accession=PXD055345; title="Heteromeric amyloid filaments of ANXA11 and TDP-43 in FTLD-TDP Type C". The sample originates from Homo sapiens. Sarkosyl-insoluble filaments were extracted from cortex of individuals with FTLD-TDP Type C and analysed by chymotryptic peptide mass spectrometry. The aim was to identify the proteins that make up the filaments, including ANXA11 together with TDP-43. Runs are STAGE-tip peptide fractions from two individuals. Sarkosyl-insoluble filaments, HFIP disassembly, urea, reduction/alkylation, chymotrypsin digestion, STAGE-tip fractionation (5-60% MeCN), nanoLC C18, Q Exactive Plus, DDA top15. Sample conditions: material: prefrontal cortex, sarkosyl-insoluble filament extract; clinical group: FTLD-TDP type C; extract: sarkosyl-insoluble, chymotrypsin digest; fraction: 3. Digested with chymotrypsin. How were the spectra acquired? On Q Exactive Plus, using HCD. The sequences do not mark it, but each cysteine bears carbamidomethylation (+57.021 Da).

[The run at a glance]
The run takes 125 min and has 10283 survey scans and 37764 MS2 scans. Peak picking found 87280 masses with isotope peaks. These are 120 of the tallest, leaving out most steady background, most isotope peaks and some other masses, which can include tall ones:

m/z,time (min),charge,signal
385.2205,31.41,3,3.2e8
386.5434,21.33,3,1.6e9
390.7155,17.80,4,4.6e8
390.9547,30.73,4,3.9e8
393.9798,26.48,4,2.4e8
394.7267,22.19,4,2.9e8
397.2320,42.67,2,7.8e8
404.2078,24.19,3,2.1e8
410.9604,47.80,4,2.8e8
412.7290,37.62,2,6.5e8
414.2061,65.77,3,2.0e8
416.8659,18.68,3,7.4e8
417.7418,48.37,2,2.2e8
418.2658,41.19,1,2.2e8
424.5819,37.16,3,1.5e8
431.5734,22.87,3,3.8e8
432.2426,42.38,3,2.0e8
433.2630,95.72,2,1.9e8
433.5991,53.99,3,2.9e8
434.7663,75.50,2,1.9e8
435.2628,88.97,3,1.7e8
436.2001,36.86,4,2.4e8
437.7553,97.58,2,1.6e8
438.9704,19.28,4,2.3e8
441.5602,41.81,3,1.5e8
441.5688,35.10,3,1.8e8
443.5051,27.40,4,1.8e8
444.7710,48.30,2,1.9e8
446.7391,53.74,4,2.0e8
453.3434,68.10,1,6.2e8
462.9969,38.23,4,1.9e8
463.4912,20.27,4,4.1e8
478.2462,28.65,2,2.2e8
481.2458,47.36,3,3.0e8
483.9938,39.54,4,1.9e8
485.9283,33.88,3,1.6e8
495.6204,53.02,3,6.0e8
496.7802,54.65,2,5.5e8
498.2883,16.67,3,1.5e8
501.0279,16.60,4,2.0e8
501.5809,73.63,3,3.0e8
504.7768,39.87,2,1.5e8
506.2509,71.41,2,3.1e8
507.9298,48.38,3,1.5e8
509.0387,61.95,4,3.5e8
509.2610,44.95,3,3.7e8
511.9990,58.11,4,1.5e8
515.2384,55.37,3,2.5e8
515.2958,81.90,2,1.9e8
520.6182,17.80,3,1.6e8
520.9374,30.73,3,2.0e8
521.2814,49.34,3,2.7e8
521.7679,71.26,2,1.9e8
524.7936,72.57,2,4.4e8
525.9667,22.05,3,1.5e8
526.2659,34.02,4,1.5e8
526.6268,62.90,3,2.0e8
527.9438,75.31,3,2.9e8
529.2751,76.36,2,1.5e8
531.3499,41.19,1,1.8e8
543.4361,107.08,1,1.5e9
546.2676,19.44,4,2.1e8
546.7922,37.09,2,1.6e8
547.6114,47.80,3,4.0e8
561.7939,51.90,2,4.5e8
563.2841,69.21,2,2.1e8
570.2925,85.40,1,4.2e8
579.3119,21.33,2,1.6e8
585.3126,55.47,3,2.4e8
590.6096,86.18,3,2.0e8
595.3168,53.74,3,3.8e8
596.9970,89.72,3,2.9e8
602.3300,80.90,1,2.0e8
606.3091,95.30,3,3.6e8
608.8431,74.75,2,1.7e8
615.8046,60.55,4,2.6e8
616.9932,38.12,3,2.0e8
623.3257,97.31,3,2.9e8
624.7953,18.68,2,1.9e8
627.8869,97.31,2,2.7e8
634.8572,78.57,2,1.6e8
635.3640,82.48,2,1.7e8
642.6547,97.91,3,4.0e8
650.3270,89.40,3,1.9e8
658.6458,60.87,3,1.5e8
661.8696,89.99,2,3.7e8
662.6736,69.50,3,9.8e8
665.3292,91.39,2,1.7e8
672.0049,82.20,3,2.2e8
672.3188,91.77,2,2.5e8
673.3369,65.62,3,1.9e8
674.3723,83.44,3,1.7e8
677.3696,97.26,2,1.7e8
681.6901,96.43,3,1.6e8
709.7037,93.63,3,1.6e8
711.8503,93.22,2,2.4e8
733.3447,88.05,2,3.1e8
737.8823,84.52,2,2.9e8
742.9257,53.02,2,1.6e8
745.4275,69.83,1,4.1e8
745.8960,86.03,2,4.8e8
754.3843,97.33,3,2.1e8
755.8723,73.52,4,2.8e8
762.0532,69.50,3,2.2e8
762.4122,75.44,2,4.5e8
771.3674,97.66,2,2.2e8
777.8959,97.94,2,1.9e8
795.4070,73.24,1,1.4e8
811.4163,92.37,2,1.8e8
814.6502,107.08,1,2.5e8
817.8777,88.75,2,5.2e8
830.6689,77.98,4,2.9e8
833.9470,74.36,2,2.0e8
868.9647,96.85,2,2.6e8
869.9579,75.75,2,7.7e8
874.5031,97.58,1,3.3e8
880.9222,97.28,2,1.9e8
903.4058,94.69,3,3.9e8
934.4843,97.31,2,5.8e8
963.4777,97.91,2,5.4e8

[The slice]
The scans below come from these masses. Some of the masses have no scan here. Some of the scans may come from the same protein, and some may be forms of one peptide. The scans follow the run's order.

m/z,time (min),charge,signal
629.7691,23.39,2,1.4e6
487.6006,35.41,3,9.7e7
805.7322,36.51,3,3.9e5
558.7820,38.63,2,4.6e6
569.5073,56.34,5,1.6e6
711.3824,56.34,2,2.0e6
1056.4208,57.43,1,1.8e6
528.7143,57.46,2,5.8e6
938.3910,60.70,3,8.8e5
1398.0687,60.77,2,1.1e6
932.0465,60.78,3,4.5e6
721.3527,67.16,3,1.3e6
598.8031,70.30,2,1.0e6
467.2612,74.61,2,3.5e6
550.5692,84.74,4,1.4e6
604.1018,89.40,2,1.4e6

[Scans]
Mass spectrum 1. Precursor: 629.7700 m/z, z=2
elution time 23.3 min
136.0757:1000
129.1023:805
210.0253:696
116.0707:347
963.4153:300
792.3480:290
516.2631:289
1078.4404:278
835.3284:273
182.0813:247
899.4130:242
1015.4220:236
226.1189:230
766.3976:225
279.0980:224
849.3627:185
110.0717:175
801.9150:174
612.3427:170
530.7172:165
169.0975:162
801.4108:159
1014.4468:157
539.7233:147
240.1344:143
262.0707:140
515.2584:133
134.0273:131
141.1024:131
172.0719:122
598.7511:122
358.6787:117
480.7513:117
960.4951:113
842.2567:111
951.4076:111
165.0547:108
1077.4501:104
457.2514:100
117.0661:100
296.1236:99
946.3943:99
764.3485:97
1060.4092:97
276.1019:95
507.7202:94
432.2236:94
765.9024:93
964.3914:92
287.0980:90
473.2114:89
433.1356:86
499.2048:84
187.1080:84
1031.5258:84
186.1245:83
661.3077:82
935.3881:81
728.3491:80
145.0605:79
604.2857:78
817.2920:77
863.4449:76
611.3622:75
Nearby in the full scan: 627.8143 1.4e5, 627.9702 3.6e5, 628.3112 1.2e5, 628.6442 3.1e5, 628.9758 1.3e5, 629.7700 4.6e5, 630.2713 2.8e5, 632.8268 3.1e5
Fragment matches: 182.0813 [y1]; 296.1236 [y2]; 145.0605 [b2]; 457.2514 [b5]; 604.2857 [b6]; 661.3077 [b7]; 792.3480 [b8]; 849.3627 [b9]; 963.4153 [b10]; 1077.4501 [b11]; 279.0980 [y2-NH3]; 951.4076 [y9-CH4SO]; 226.1189 [b3-H2O]; 728.3491 [b8-CH4SO]; 899.4130 [b10-CH4SO]; 946.3943 [b10-NH3]; 530.7172 [b11-NH3²⁺]; 117.0661 [a2]; 764.3485 [a8]; 136.0757 [imm(Y)]
Candidate: GSVGRM[Oxidation]GMGNNY
Confidence: very strong, 99%
Other contenders: nothing close

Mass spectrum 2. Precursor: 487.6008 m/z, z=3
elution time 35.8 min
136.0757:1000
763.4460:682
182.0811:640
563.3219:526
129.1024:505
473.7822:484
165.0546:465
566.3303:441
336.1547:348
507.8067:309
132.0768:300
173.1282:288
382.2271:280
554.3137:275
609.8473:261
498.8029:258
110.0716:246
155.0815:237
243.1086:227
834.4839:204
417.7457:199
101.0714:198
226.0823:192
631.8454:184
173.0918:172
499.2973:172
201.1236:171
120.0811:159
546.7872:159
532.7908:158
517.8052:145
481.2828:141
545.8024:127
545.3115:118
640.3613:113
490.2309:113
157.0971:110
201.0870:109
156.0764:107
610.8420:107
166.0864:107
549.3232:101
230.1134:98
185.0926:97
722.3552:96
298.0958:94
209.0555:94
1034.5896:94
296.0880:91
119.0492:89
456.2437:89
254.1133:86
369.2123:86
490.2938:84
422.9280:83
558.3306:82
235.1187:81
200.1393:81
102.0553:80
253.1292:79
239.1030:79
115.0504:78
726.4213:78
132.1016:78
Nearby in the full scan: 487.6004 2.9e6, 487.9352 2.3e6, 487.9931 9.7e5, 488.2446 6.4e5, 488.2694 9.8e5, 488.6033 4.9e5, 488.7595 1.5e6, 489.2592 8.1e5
Fragment matches: 182.0811 [y1]; 763.4460 [y6]; 382.2271 [y6²⁺]; 834.4839 [y7]; 417.7457 [y7²⁺]; 517.8052 [y9²⁺]; 566.3303 [y10²⁺]; 609.8473 [y11²⁺]; 243.1086 [b2]; 640.3613 [b12²⁺]; 226.0823 [b2-NH3]; 631.8454 [b12-NH3²⁺]; 369.2123 [internal PSLA]; 101.0714 [imm(Q)]; 136.0757 [imm(Y)]
Candidate: NQSPSLAPVKRTY
Confidence: very strong, 99%
Other contenders: nothing close

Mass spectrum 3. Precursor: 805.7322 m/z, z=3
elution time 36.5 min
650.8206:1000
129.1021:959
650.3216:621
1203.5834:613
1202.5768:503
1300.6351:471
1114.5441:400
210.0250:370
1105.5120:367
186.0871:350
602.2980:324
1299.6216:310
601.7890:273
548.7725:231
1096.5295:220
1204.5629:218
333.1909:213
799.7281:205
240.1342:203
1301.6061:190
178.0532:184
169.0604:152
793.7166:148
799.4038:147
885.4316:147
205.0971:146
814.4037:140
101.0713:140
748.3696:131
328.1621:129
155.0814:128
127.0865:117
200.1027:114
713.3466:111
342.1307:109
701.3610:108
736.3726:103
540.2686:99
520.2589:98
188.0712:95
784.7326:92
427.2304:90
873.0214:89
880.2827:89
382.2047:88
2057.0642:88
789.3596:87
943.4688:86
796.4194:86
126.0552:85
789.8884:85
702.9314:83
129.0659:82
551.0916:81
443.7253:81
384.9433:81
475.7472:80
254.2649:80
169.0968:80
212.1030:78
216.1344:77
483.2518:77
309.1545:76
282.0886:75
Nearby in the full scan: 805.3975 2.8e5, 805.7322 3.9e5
Fragment matches: 205.0971 [y1]; 333.1909 [y2]; 736.3726 [y6]; 1105.5120 [y10]; 1202.5768 [y11]; 601.7890 [y11²⁺]; 1299.6216 [y12]; 650.3216 [y12²⁺]; 186.0871 [b2]; 814.4037 [b9]; 885.4316 [b10]; 1114.5441 [b13]; 169.0604 [b2-NH3]; 328.1621 [b7-NH3²⁺]; 520.2589 [b12-H2O²⁺]; 1096.5295 [b13-H2O]; 548.7725 [b13-H2O²⁺]; 240.1342 [internal PAA]; 382.2047 [internal PAAAA]; 483.2518 [internal PAAAAT]; 101.0713 [imm(Q)]; 650.8206 [y12²⁺ 13C]; 1203.5834 [y11 13C]; 1300.6351 [y12 13C]
Candidate: GQSSSKPAAAATGPPPGNTSSTQKW via the M+2 peak
Confidence: strong, 90%
Other contenders: nothing close

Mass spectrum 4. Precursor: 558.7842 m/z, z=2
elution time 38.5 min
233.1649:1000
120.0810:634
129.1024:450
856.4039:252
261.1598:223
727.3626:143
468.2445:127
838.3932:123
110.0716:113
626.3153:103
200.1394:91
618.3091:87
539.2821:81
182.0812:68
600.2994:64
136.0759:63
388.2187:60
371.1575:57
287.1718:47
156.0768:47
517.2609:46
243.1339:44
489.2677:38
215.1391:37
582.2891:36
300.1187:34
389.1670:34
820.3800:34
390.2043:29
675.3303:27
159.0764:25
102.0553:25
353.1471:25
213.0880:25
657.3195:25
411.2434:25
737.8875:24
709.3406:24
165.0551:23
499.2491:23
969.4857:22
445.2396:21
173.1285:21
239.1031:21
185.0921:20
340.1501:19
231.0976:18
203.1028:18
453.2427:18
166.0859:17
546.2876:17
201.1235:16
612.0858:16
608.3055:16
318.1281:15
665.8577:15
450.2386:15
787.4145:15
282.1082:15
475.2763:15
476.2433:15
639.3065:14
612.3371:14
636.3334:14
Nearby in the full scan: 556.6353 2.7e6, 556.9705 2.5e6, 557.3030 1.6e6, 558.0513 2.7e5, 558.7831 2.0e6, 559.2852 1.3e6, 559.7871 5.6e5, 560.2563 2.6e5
Fragment matches: 182.0812 [y1]; 239.1031 [y2]; 340.1501 [y3]; 468.2445 [y4]; 539.2821 [y5]; 626.3153 [y6]; 727.3626 [y7]; 856.4039 [y8]; 969.4857 [y9]; 261.1598 [b2]; 390.2043 [b3]; 450.2386 [y4-H2O]; 608.3055 [y6-H2O]; 838.3932 [y8-H2O]; 476.2433 [y9-H2O²⁺]; 233.1649 [a2]; 159.0764 [internal SA]; 200.1394 [internal AK]; 203.1028 [internal ET-CO]; 213.0880 [internal ET-H2O]; 215.1391 [internal IE-CO]; 231.0976 [internal ET]; 243.1339 [internal IE]; 287.1718 [internal SAK]; 300.1187 [internal ETS-H2O]; 318.1281 [internal ETS]; 388.2187 [internal TSAK]; 389.1670 [internal ETSA]; 102.0553 [imm(E)]; 120.0810 [imm(F)]; 136.0759 [imm(Y)]
Candidate: FIETSAKTGY
Confidence: very strong, 99%
Other contenders: nothing close

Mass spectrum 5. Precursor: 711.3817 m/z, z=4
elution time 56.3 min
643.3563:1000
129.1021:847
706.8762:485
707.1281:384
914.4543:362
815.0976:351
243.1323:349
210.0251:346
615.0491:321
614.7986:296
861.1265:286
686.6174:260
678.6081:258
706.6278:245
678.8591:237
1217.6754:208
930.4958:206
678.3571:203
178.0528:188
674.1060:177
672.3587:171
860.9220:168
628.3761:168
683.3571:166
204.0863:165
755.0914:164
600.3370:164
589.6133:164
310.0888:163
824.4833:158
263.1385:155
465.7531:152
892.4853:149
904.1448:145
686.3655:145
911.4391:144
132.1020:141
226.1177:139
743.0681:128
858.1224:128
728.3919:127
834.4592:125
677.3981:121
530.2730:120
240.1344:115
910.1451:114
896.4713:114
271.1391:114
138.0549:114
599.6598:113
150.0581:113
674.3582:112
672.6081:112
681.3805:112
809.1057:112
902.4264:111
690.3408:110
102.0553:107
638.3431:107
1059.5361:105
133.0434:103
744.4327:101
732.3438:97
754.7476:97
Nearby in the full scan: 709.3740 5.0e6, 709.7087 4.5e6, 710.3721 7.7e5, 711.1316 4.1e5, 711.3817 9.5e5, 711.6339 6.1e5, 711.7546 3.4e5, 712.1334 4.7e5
Fragment matches: 132.1020 [y1]; 744.4327 [y6]; 930.4958 [y8]; 465.7531 [y8²⁺]; 1059.5361 [y9]; 530.2730 [y9²⁺]; 643.3563 [y16³⁺]; 743.0681 [y19³⁺]; 815.0976 [y21³⁺]; 686.3655 [y24⁴⁺]; 271.1391 [b3]; 728.3919 [b7]; 914.4543 [b9]; 861.1265 [b23³⁺]; 904.1448 [b24³⁺]; 243.1323 [y2-H2O]; 129.1021 [a2]; 706.6278 [parent-H2O⁴⁺]; 706.8762 [parent-NH3⁴⁺]; 102.0553 [imm(E)]; 686.6174 [y24⁴⁺ 13C]; 707.1281 [parent-NH3⁴⁺ 13C]
Candidate: VGNKTDLADKRQITIEEGEQRAKEL via the M+1 peak
Confidence: strong, 85%
Other contenders: nothing close

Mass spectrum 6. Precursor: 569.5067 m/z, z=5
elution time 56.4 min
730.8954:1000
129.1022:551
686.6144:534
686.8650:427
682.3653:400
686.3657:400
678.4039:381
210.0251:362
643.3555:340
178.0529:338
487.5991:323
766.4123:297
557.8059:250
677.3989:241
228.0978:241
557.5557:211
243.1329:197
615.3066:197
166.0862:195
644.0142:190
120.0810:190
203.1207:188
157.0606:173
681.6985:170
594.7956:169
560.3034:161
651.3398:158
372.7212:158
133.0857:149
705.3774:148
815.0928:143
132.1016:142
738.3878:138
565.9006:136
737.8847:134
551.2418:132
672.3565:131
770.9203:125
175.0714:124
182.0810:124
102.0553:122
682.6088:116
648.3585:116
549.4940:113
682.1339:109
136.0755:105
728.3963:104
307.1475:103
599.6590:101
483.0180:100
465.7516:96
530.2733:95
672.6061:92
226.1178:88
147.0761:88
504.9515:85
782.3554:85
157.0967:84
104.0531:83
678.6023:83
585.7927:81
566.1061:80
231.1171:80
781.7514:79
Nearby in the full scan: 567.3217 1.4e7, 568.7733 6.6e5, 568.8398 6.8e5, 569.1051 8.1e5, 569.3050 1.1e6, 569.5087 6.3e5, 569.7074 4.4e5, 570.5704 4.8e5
Fragment matches: 132.1016 [y1]; 372.7212 [y6²⁺]; 465.7516 [y8²⁺]; 530.2733 [y9²⁺]; 594.7956 [y10²⁺]; 651.3398 [y11²⁺]; 643.3555 [y16³⁺]; 681.6985 [y17³⁺]; 705.3774 [y18³⁺]; 815.0928 [y21³⁺]; 157.0967 [b2]; 615.3066 [b6]; 728.3963 [b7]; 770.9203 [b14²⁺]; 243.1329 [y2-H2O]; 585.7927 [y10-H2O²⁺]; 129.1022 [a2]; 102.0553 [imm(E)]
Candidate: VGNKTDLADKRQITIEEGEQRAKEL via the M+2 peak
Confidence: very strong, 98%
Other contenders: nothing close

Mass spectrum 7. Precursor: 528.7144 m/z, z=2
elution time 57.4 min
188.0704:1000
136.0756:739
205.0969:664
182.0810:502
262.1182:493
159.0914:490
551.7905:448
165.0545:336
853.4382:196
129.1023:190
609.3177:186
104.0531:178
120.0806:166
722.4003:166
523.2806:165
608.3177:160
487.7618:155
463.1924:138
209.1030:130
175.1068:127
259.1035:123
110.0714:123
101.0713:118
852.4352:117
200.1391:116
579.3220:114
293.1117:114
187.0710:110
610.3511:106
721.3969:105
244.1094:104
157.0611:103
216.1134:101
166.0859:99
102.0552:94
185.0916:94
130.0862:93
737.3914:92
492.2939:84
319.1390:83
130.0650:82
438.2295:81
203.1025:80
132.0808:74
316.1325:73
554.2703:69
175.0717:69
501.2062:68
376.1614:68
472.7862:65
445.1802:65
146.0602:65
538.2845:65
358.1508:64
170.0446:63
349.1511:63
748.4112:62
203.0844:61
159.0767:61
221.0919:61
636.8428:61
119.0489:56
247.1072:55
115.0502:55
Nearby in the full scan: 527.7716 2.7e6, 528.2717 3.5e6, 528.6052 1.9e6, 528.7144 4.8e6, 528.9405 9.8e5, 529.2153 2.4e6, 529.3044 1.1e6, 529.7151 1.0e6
Fragment matches: 205.0969 [y1]; 262.1182 [y2]; 319.1390 [y3]; 376.1614 [y4]; 221.0919 [b2]; 349.1511 [b3]; 463.1924 [b5]; 244.1094 [y2-H2O]; 358.1508 [y4-H2O]; 203.0844 [b2-H2O]; 445.1802 [b5-H2O]; 259.1035 [internal SGGG]; 101.0713 [imm(Q)]; 104.0531 [imm(M)]; 136.0756 [imm(Y)]; 159.0914 [imm(W)]
Candidate: YGQGGMSGGGW
Confidence: very strong, 99%
Other contenders: nothing close

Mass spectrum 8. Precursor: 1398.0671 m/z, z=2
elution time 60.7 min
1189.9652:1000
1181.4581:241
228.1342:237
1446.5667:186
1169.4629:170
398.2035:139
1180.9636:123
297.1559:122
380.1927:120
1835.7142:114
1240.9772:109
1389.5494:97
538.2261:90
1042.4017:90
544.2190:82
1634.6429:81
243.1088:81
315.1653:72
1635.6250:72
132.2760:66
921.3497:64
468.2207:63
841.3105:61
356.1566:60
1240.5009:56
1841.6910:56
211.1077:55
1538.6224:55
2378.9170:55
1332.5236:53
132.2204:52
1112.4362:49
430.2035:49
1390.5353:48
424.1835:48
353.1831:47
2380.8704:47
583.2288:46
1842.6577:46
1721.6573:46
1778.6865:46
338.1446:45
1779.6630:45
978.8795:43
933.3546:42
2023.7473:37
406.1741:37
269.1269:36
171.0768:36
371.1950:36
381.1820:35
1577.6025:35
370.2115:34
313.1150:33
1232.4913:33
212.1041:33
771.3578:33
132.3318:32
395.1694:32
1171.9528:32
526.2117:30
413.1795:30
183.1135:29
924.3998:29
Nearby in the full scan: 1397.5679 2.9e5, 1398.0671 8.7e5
Fragment matches: 424.1835 [y4]; 538.2261 [y5]; 841.3105 [y8]; 1112.4362 [y10]; 1169.4629 [y11]; 1332.5236 [y12]; 1389.5494 [y13]; 1446.5667 [y14]; 1577.6025 [y15]; 1634.6429 [y16]; 1721.6573 [y17]; 1778.6865 [y18]; 1835.7142 [y19]; 2023.7473 [y21]; 2378.9170 [y26]; 1189.9652 [y26²⁺]; 1240.5009 [y27²⁺]; 228.1342 [b2]; 315.1653 [b3]; 771.3578 [b9]; 406.1741 [y4-H2O]; 1180.9636 [y26-H2O²⁺]; 1181.4581 [y26-NH3²⁺]; 211.1077 [b2-NH3]; 297.1559 [b3-H2O]; 398.2035 [b4-H2O]; 212.1041 [internal PGG]; 243.1088 [internal NQ]; 356.1566 [internal PGGGS]; 413.1795 [internal PGGGSG]
Candidate: LNSTPGGGSGMGGSGMGGYGRDGMDNQGGY via the M+1 peak
Confidence: very strong, 99%
Other contenders: nothing close

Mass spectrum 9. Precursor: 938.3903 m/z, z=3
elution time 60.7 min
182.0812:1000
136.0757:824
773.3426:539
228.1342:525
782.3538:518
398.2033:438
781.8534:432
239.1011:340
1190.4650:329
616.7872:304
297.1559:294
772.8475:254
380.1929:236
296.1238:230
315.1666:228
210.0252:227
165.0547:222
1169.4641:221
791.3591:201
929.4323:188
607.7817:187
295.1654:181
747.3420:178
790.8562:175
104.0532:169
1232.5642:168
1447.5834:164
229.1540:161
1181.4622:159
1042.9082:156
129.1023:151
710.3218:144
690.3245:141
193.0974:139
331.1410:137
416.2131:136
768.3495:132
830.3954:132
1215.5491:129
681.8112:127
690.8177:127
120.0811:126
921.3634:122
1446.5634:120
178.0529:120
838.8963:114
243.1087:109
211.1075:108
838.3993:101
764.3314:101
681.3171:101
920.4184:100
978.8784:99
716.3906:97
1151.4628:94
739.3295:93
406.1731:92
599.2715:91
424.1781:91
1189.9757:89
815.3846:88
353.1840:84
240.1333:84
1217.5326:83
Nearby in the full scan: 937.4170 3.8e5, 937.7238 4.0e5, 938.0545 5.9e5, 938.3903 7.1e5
Fragment matches: 182.0812 [y1]; 239.1011 [y2]; 296.1238 [y3]; 424.1781 [y4]; 1169.4641 [y11]; 1446.5634 [y14]; 228.1342 [b2]; 315.1666 [b3]; 416.2131 [b4]; 1217.5326 [b15]; 406.1731 [y4-H2O]; 1151.4628 [y11-H2O]; 211.1075 [b2-NH3]; 297.1559 [b3-H2O]; 398.2033 [b4-H2O]; 243.1087 [internal QGG]; 104.0532 [imm(M)]; 136.0757 [imm(Y)]
Candidate: LNSTPGGGSGMGGSGM[Oxidation]GGYGRDGMDNQGGY via the M+3 peak
Confidence: weak, 60%
Other contenders: LNSTPGGGSGM[Oxidation]GGSGMGGYGRDGMDNQGGY via the M+3 peak [very weak, 25%]
Too few site-determining ions to place the modification firmly.

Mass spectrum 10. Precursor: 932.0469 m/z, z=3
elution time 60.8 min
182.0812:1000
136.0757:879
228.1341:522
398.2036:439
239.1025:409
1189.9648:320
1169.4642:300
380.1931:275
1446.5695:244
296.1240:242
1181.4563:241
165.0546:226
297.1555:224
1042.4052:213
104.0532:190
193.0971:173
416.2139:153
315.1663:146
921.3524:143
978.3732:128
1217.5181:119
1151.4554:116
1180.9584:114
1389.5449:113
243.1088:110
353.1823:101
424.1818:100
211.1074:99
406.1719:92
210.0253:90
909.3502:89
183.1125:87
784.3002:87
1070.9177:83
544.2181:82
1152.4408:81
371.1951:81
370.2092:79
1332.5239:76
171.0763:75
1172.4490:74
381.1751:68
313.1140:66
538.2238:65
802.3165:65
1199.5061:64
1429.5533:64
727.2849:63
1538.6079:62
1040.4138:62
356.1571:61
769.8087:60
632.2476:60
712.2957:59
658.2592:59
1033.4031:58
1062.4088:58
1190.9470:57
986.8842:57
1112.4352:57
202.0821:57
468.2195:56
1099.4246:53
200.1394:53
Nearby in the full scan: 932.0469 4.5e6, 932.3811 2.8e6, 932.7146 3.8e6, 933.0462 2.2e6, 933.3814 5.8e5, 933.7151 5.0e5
Fragment matches: 182.0812 [y1]; 239.1025 [y2]; 296.1240 [y3]; 424.1818 [y4]; 538.2238 [y5]; 784.3002 [y7]; 1112.4352 [y10]; 1169.4642 [y11]; 1332.5239 [y12]; 1389.5449 [y13]; 1446.5695 [y14]; 1189.9648 [y26²⁺]; 228.1341 [b2]; 315.1663 [b3]; 416.2139 [b4]; 1217.5181 [b15]; 406.1719 [y4-H2O]; 1151.4554 [y11-H2O]; 1152.4408 [y11-NH3]; 658.2592 [y12-NH3²⁺]; 1429.5533 [y14-NH3]; 909.3502 [y19-H2O²⁺]; 1180.9584 [y26-H2O²⁺]; 1181.4563 [y26-NH3²⁺]; 211.1074 [b2-NH3]; 297.1555 [b3-H2O]; 398.2036 [b4-H2O]; 1199.5061 [b15-H2O]; 200.1394 [a2]; 202.0821 [internal NS]; 243.1088 [internal NQ]; 356.1571 [internal PGGGS]; 104.0532 [imm(M)]; 136.0757 [imm(Y)]
Candidate: LNSTPGGGSGMGGSGMGGYGRDGMDNQGGY
Confidence: very strong, 99%
Other contenders: nothing close

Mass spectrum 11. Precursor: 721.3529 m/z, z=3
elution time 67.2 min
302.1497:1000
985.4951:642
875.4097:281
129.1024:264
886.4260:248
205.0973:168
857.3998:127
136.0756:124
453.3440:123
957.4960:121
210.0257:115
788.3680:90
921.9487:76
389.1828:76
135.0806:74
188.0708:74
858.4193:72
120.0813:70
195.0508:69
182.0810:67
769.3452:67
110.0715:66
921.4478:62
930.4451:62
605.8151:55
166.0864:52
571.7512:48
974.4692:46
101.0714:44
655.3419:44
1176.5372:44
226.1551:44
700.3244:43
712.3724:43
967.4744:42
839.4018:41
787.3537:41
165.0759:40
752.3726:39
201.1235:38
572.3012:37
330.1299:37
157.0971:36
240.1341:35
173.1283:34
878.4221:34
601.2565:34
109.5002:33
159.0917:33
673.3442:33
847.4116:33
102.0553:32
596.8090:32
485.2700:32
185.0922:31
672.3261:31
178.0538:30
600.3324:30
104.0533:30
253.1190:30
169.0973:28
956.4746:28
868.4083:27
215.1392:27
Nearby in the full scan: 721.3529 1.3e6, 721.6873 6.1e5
Fragment matches: 205.0973 [y1]; 302.1497 [y2]; 389.1828 [y3]; 1176.5372 [y11]; 601.2565 [b5]; 700.3244 [b6]; 787.3537 [b7]; 886.4260 [b8]; 985.4951 [b9]; 605.8151 [b11²⁺]; 930.4451 [b18²⁺]; 769.3452 [b7-H2O]; 868.4083 [b8-H2O]; 967.4744 [b9-H2O]; 596.8090 [b11-H2O²⁺]; 878.4221 [b17-NH3²⁺]; 921.4478 [b18-H2O²⁺]; 921.9487 [b18-NH3²⁺]; 102.0553 [a1]; 672.3261 [a6]; 957.4960 [a9]; 157.0971 [internal SP-CO]; 185.0922 [internal SP]; 226.1551 [internal PK]; 485.2700 [internal PKTSA]; 572.3012 [internal PKTSAS]; 159.0917 [imm(W)]
Candidate: ERGEEVSVVPKTSASTDSPW via the M+1 peak
Confidence: strong, 90%
Other contenders: nothing close

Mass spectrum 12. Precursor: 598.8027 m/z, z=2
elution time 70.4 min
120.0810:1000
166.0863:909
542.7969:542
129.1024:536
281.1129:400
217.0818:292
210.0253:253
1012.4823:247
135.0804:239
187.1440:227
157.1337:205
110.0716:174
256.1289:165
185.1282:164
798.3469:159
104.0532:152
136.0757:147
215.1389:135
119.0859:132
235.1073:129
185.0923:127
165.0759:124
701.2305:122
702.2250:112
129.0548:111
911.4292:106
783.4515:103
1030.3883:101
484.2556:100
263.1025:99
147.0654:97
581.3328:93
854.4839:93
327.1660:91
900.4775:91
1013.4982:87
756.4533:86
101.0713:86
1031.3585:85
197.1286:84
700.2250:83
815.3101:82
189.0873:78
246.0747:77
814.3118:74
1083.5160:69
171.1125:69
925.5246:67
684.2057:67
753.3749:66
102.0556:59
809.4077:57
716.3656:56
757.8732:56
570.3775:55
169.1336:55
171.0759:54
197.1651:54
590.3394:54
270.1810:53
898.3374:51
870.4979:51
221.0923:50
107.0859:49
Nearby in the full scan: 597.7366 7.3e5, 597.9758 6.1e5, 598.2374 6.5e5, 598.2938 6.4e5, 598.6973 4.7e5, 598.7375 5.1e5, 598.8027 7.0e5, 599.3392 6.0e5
Fragment matches: 166.0863 [y1]; 798.3469 [y6]; 911.4292 [y7]; 1012.4823 [y8]; 1083.5160 [y9]; 185.1282 [b2]; 900.4775 [b8]; 1013.4982 [b9-H2O]; 157.1337 [a2]; 102.0556 [imm(E)]; 104.0532 [imm(M)]; 120.0810 [imm(F)]
Candidate: LATIERSEMF
Confidence: very strong, 99%
Other contenders: nothing close

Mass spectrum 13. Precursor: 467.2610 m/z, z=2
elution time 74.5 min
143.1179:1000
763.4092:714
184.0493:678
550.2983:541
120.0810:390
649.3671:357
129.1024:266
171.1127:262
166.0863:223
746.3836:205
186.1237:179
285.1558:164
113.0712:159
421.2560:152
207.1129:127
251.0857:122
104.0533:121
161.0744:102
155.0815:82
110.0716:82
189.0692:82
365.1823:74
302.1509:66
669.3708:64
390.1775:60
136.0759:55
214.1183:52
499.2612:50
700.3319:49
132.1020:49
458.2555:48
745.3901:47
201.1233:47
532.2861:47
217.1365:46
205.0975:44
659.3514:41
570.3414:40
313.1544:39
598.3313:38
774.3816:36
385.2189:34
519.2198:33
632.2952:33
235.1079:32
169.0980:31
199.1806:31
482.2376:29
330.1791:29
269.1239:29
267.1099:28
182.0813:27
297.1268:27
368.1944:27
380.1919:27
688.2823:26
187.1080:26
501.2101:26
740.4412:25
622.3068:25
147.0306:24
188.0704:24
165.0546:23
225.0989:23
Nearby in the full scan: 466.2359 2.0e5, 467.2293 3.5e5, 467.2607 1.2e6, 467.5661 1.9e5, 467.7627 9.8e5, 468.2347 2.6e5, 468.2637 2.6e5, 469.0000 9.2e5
Fragment matches: 166.0863 [y1]; 421.2560 [y3]; 550.2983 [y4]; 649.3671 [y5]; 763.4092 [y6]; 171.1127 [b2]; 285.1558 [b3]; 669.3708 [b6]; 532.2861 [y4-H2O]; 746.3836 [y6-NH3]; 143.1179 [a2]; 458.2555 [parent-H2O²⁺]; 186.1237 [internal NV-CO]; 214.1183 [internal NV]; 385.2189 [internal VER]; 499.2612 [internal NVER]; 120.0810 [imm(F)]
Candidate: GLNVERVF
Confidence: very strong, 99%
Other contenders: nothing close

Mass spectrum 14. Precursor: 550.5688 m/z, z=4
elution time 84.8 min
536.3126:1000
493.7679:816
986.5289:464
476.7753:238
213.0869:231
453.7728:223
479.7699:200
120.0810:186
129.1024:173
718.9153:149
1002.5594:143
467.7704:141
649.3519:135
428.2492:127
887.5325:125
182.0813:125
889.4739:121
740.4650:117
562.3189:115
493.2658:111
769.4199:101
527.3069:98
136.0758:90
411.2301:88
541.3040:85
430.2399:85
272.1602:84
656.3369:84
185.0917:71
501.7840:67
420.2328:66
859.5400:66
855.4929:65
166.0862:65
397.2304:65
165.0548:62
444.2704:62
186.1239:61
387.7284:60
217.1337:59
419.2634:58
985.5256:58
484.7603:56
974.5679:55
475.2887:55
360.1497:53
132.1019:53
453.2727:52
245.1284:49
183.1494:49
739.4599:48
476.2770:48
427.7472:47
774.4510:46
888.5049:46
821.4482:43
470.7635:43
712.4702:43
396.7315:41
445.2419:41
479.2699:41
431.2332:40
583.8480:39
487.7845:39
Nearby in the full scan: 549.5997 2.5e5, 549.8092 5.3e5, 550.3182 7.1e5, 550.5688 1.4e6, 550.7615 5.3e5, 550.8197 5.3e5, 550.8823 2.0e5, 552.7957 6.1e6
Fragment matches: 132.1019 [y1]; 475.2887 [y5]; 562.3189 [y6]; 649.3519 [y7]; 430.2399 [b4]; 656.3369 [b6]; 769.4199 [b7]; 527.3069 [b10²⁺]; 583.8480 [b11²⁺]; 718.9153 [b14²⁺]; 272.1602 [y3-H2O]
Candidate: SRSVPELKVGIVGNLSSGKSAL via the M+1 peak
Confidence: strong, 90%
Other contenders: nothing close

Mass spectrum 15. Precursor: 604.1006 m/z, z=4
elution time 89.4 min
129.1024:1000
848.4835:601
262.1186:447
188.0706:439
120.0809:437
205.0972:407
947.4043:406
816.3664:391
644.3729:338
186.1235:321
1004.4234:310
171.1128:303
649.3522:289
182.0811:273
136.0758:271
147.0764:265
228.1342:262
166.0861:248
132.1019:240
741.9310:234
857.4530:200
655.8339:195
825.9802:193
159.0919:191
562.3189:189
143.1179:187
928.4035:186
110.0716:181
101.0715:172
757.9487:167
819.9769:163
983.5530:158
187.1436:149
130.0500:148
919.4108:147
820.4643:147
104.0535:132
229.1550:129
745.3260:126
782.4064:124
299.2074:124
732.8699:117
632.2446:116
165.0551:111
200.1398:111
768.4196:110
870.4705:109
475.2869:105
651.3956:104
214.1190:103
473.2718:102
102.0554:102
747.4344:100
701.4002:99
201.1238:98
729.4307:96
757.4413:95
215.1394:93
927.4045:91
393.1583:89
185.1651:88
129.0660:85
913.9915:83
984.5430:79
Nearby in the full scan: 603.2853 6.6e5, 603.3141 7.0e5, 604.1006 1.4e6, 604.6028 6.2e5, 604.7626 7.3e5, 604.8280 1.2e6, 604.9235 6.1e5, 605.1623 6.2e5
Fragment matches: 132.1019 [y1]; 475.2869 [y5]; 562.3189 [y6]; 649.3522 [y7]; 215.1394 [b2]; 644.3729 [b6]; 870.4705 [b8]; 983.5530 [b9]; 825.9802 [b16²⁺]; 201.1238 [y4-NH3²⁺]; 187.1436 [a2]; 102.0554 [imm(E)]
Candidate: TLSRSVPELKVGIVGNLSSGKSAL via the M+1 peak
Confidence: strong, 90%
Other contenders: nothing close

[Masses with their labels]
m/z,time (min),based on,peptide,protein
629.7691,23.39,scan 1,GSVGRM[Oxidation]GMGNNY,HNRNPH3
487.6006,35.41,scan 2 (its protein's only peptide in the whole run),NQSPSLAPVKRTY,ADNP (rests on one peptide)
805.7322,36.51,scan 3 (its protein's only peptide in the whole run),GQSSSKPAAAATGPPPGNTSSTQKW via the M+2 peak,ADNP (rests on one peptide)
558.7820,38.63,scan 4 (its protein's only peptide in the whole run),FIETSAKTGY,RAB6B (or a close relative) (rests on one peptide)
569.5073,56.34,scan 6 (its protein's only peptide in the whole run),VGNKTDLADKRQITIEEGEQRAKEL via the M+2 peak,RAB6B (rests on one peptide)
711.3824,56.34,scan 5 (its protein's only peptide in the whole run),VGNKTDLADKRQITIEEGEQRAKEL via the M+1 peak,RAB6B (rests on one peptide)
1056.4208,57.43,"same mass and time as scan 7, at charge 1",YGQGGMSGGGW,HNRNPH3
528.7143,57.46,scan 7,YGQGGMSGGGW,HNRNPH3
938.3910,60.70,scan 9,LNSTPGGGSGMGGSGM[Oxidation]GGYGRDGMDNQGGY via the M+3 peak (site uncertain),HNRNPH3
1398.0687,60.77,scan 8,LNSTPGGGSGMGGSGMGGYGRDGMDNQGGY via the M+1 peak,HNRNPH3
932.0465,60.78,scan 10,LNSTPGGGSGMGGSGMGGYGRDGMDNQGGY,HNRNPH3
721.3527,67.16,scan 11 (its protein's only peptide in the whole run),ERGEEVSVVPKTSASTDSPW via the M+1 peak,ZFYVE1 (rests on one peptide)
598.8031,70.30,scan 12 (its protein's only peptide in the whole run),LATIERSEMF,COL4A1 (rests on one peptide)
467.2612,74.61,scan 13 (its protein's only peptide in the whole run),GLNVERVF,AGAP3 (or a close relative) (rests on one peptide)
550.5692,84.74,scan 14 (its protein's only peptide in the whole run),SRSVPELKVGIVGNLSSGKSAL via the M+1 peak,AGAP3 (rests on one peptide)
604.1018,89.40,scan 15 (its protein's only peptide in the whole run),TLSRSVPELKVGIVGNLSSGKSAL via the M+1 peak,AGAP3 (rests on one peptide)

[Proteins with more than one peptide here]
- Scans 1, 7, 8, 9 and 10: 3 peptides of Heterogeneous nuclear ribonucleoprotein H3 (HNRNPH3, P31942). These scans cover residues 267-308 and 332-342 of its 346 residues.
- Scans 2 and 3: 2 peptides of Activity-dependent neuroprotector homeobox protein (ADNP, Q9H2P0). These scans cover residues 422-446 and 707-719 of its 1102 residues.
- Scans 4, 5 and 6: 2 peptides of Ras-related protein Rab-6B (RAB6B, Q9NRW1). These scans cover residues 124-148 and 152-161 of its 208 residues. 1 of the peptides could also come from a close relative.
- Scans 13, 14 and 15: 3 peptides of Arf-GAP with GTPase, ANK repeat and PH domain-containing protein 3 (AGAP3, Q96P47). These scans cover residues 84-107 and 235-242 of its 875 residues. 1 of the peptides could also come from a close relative.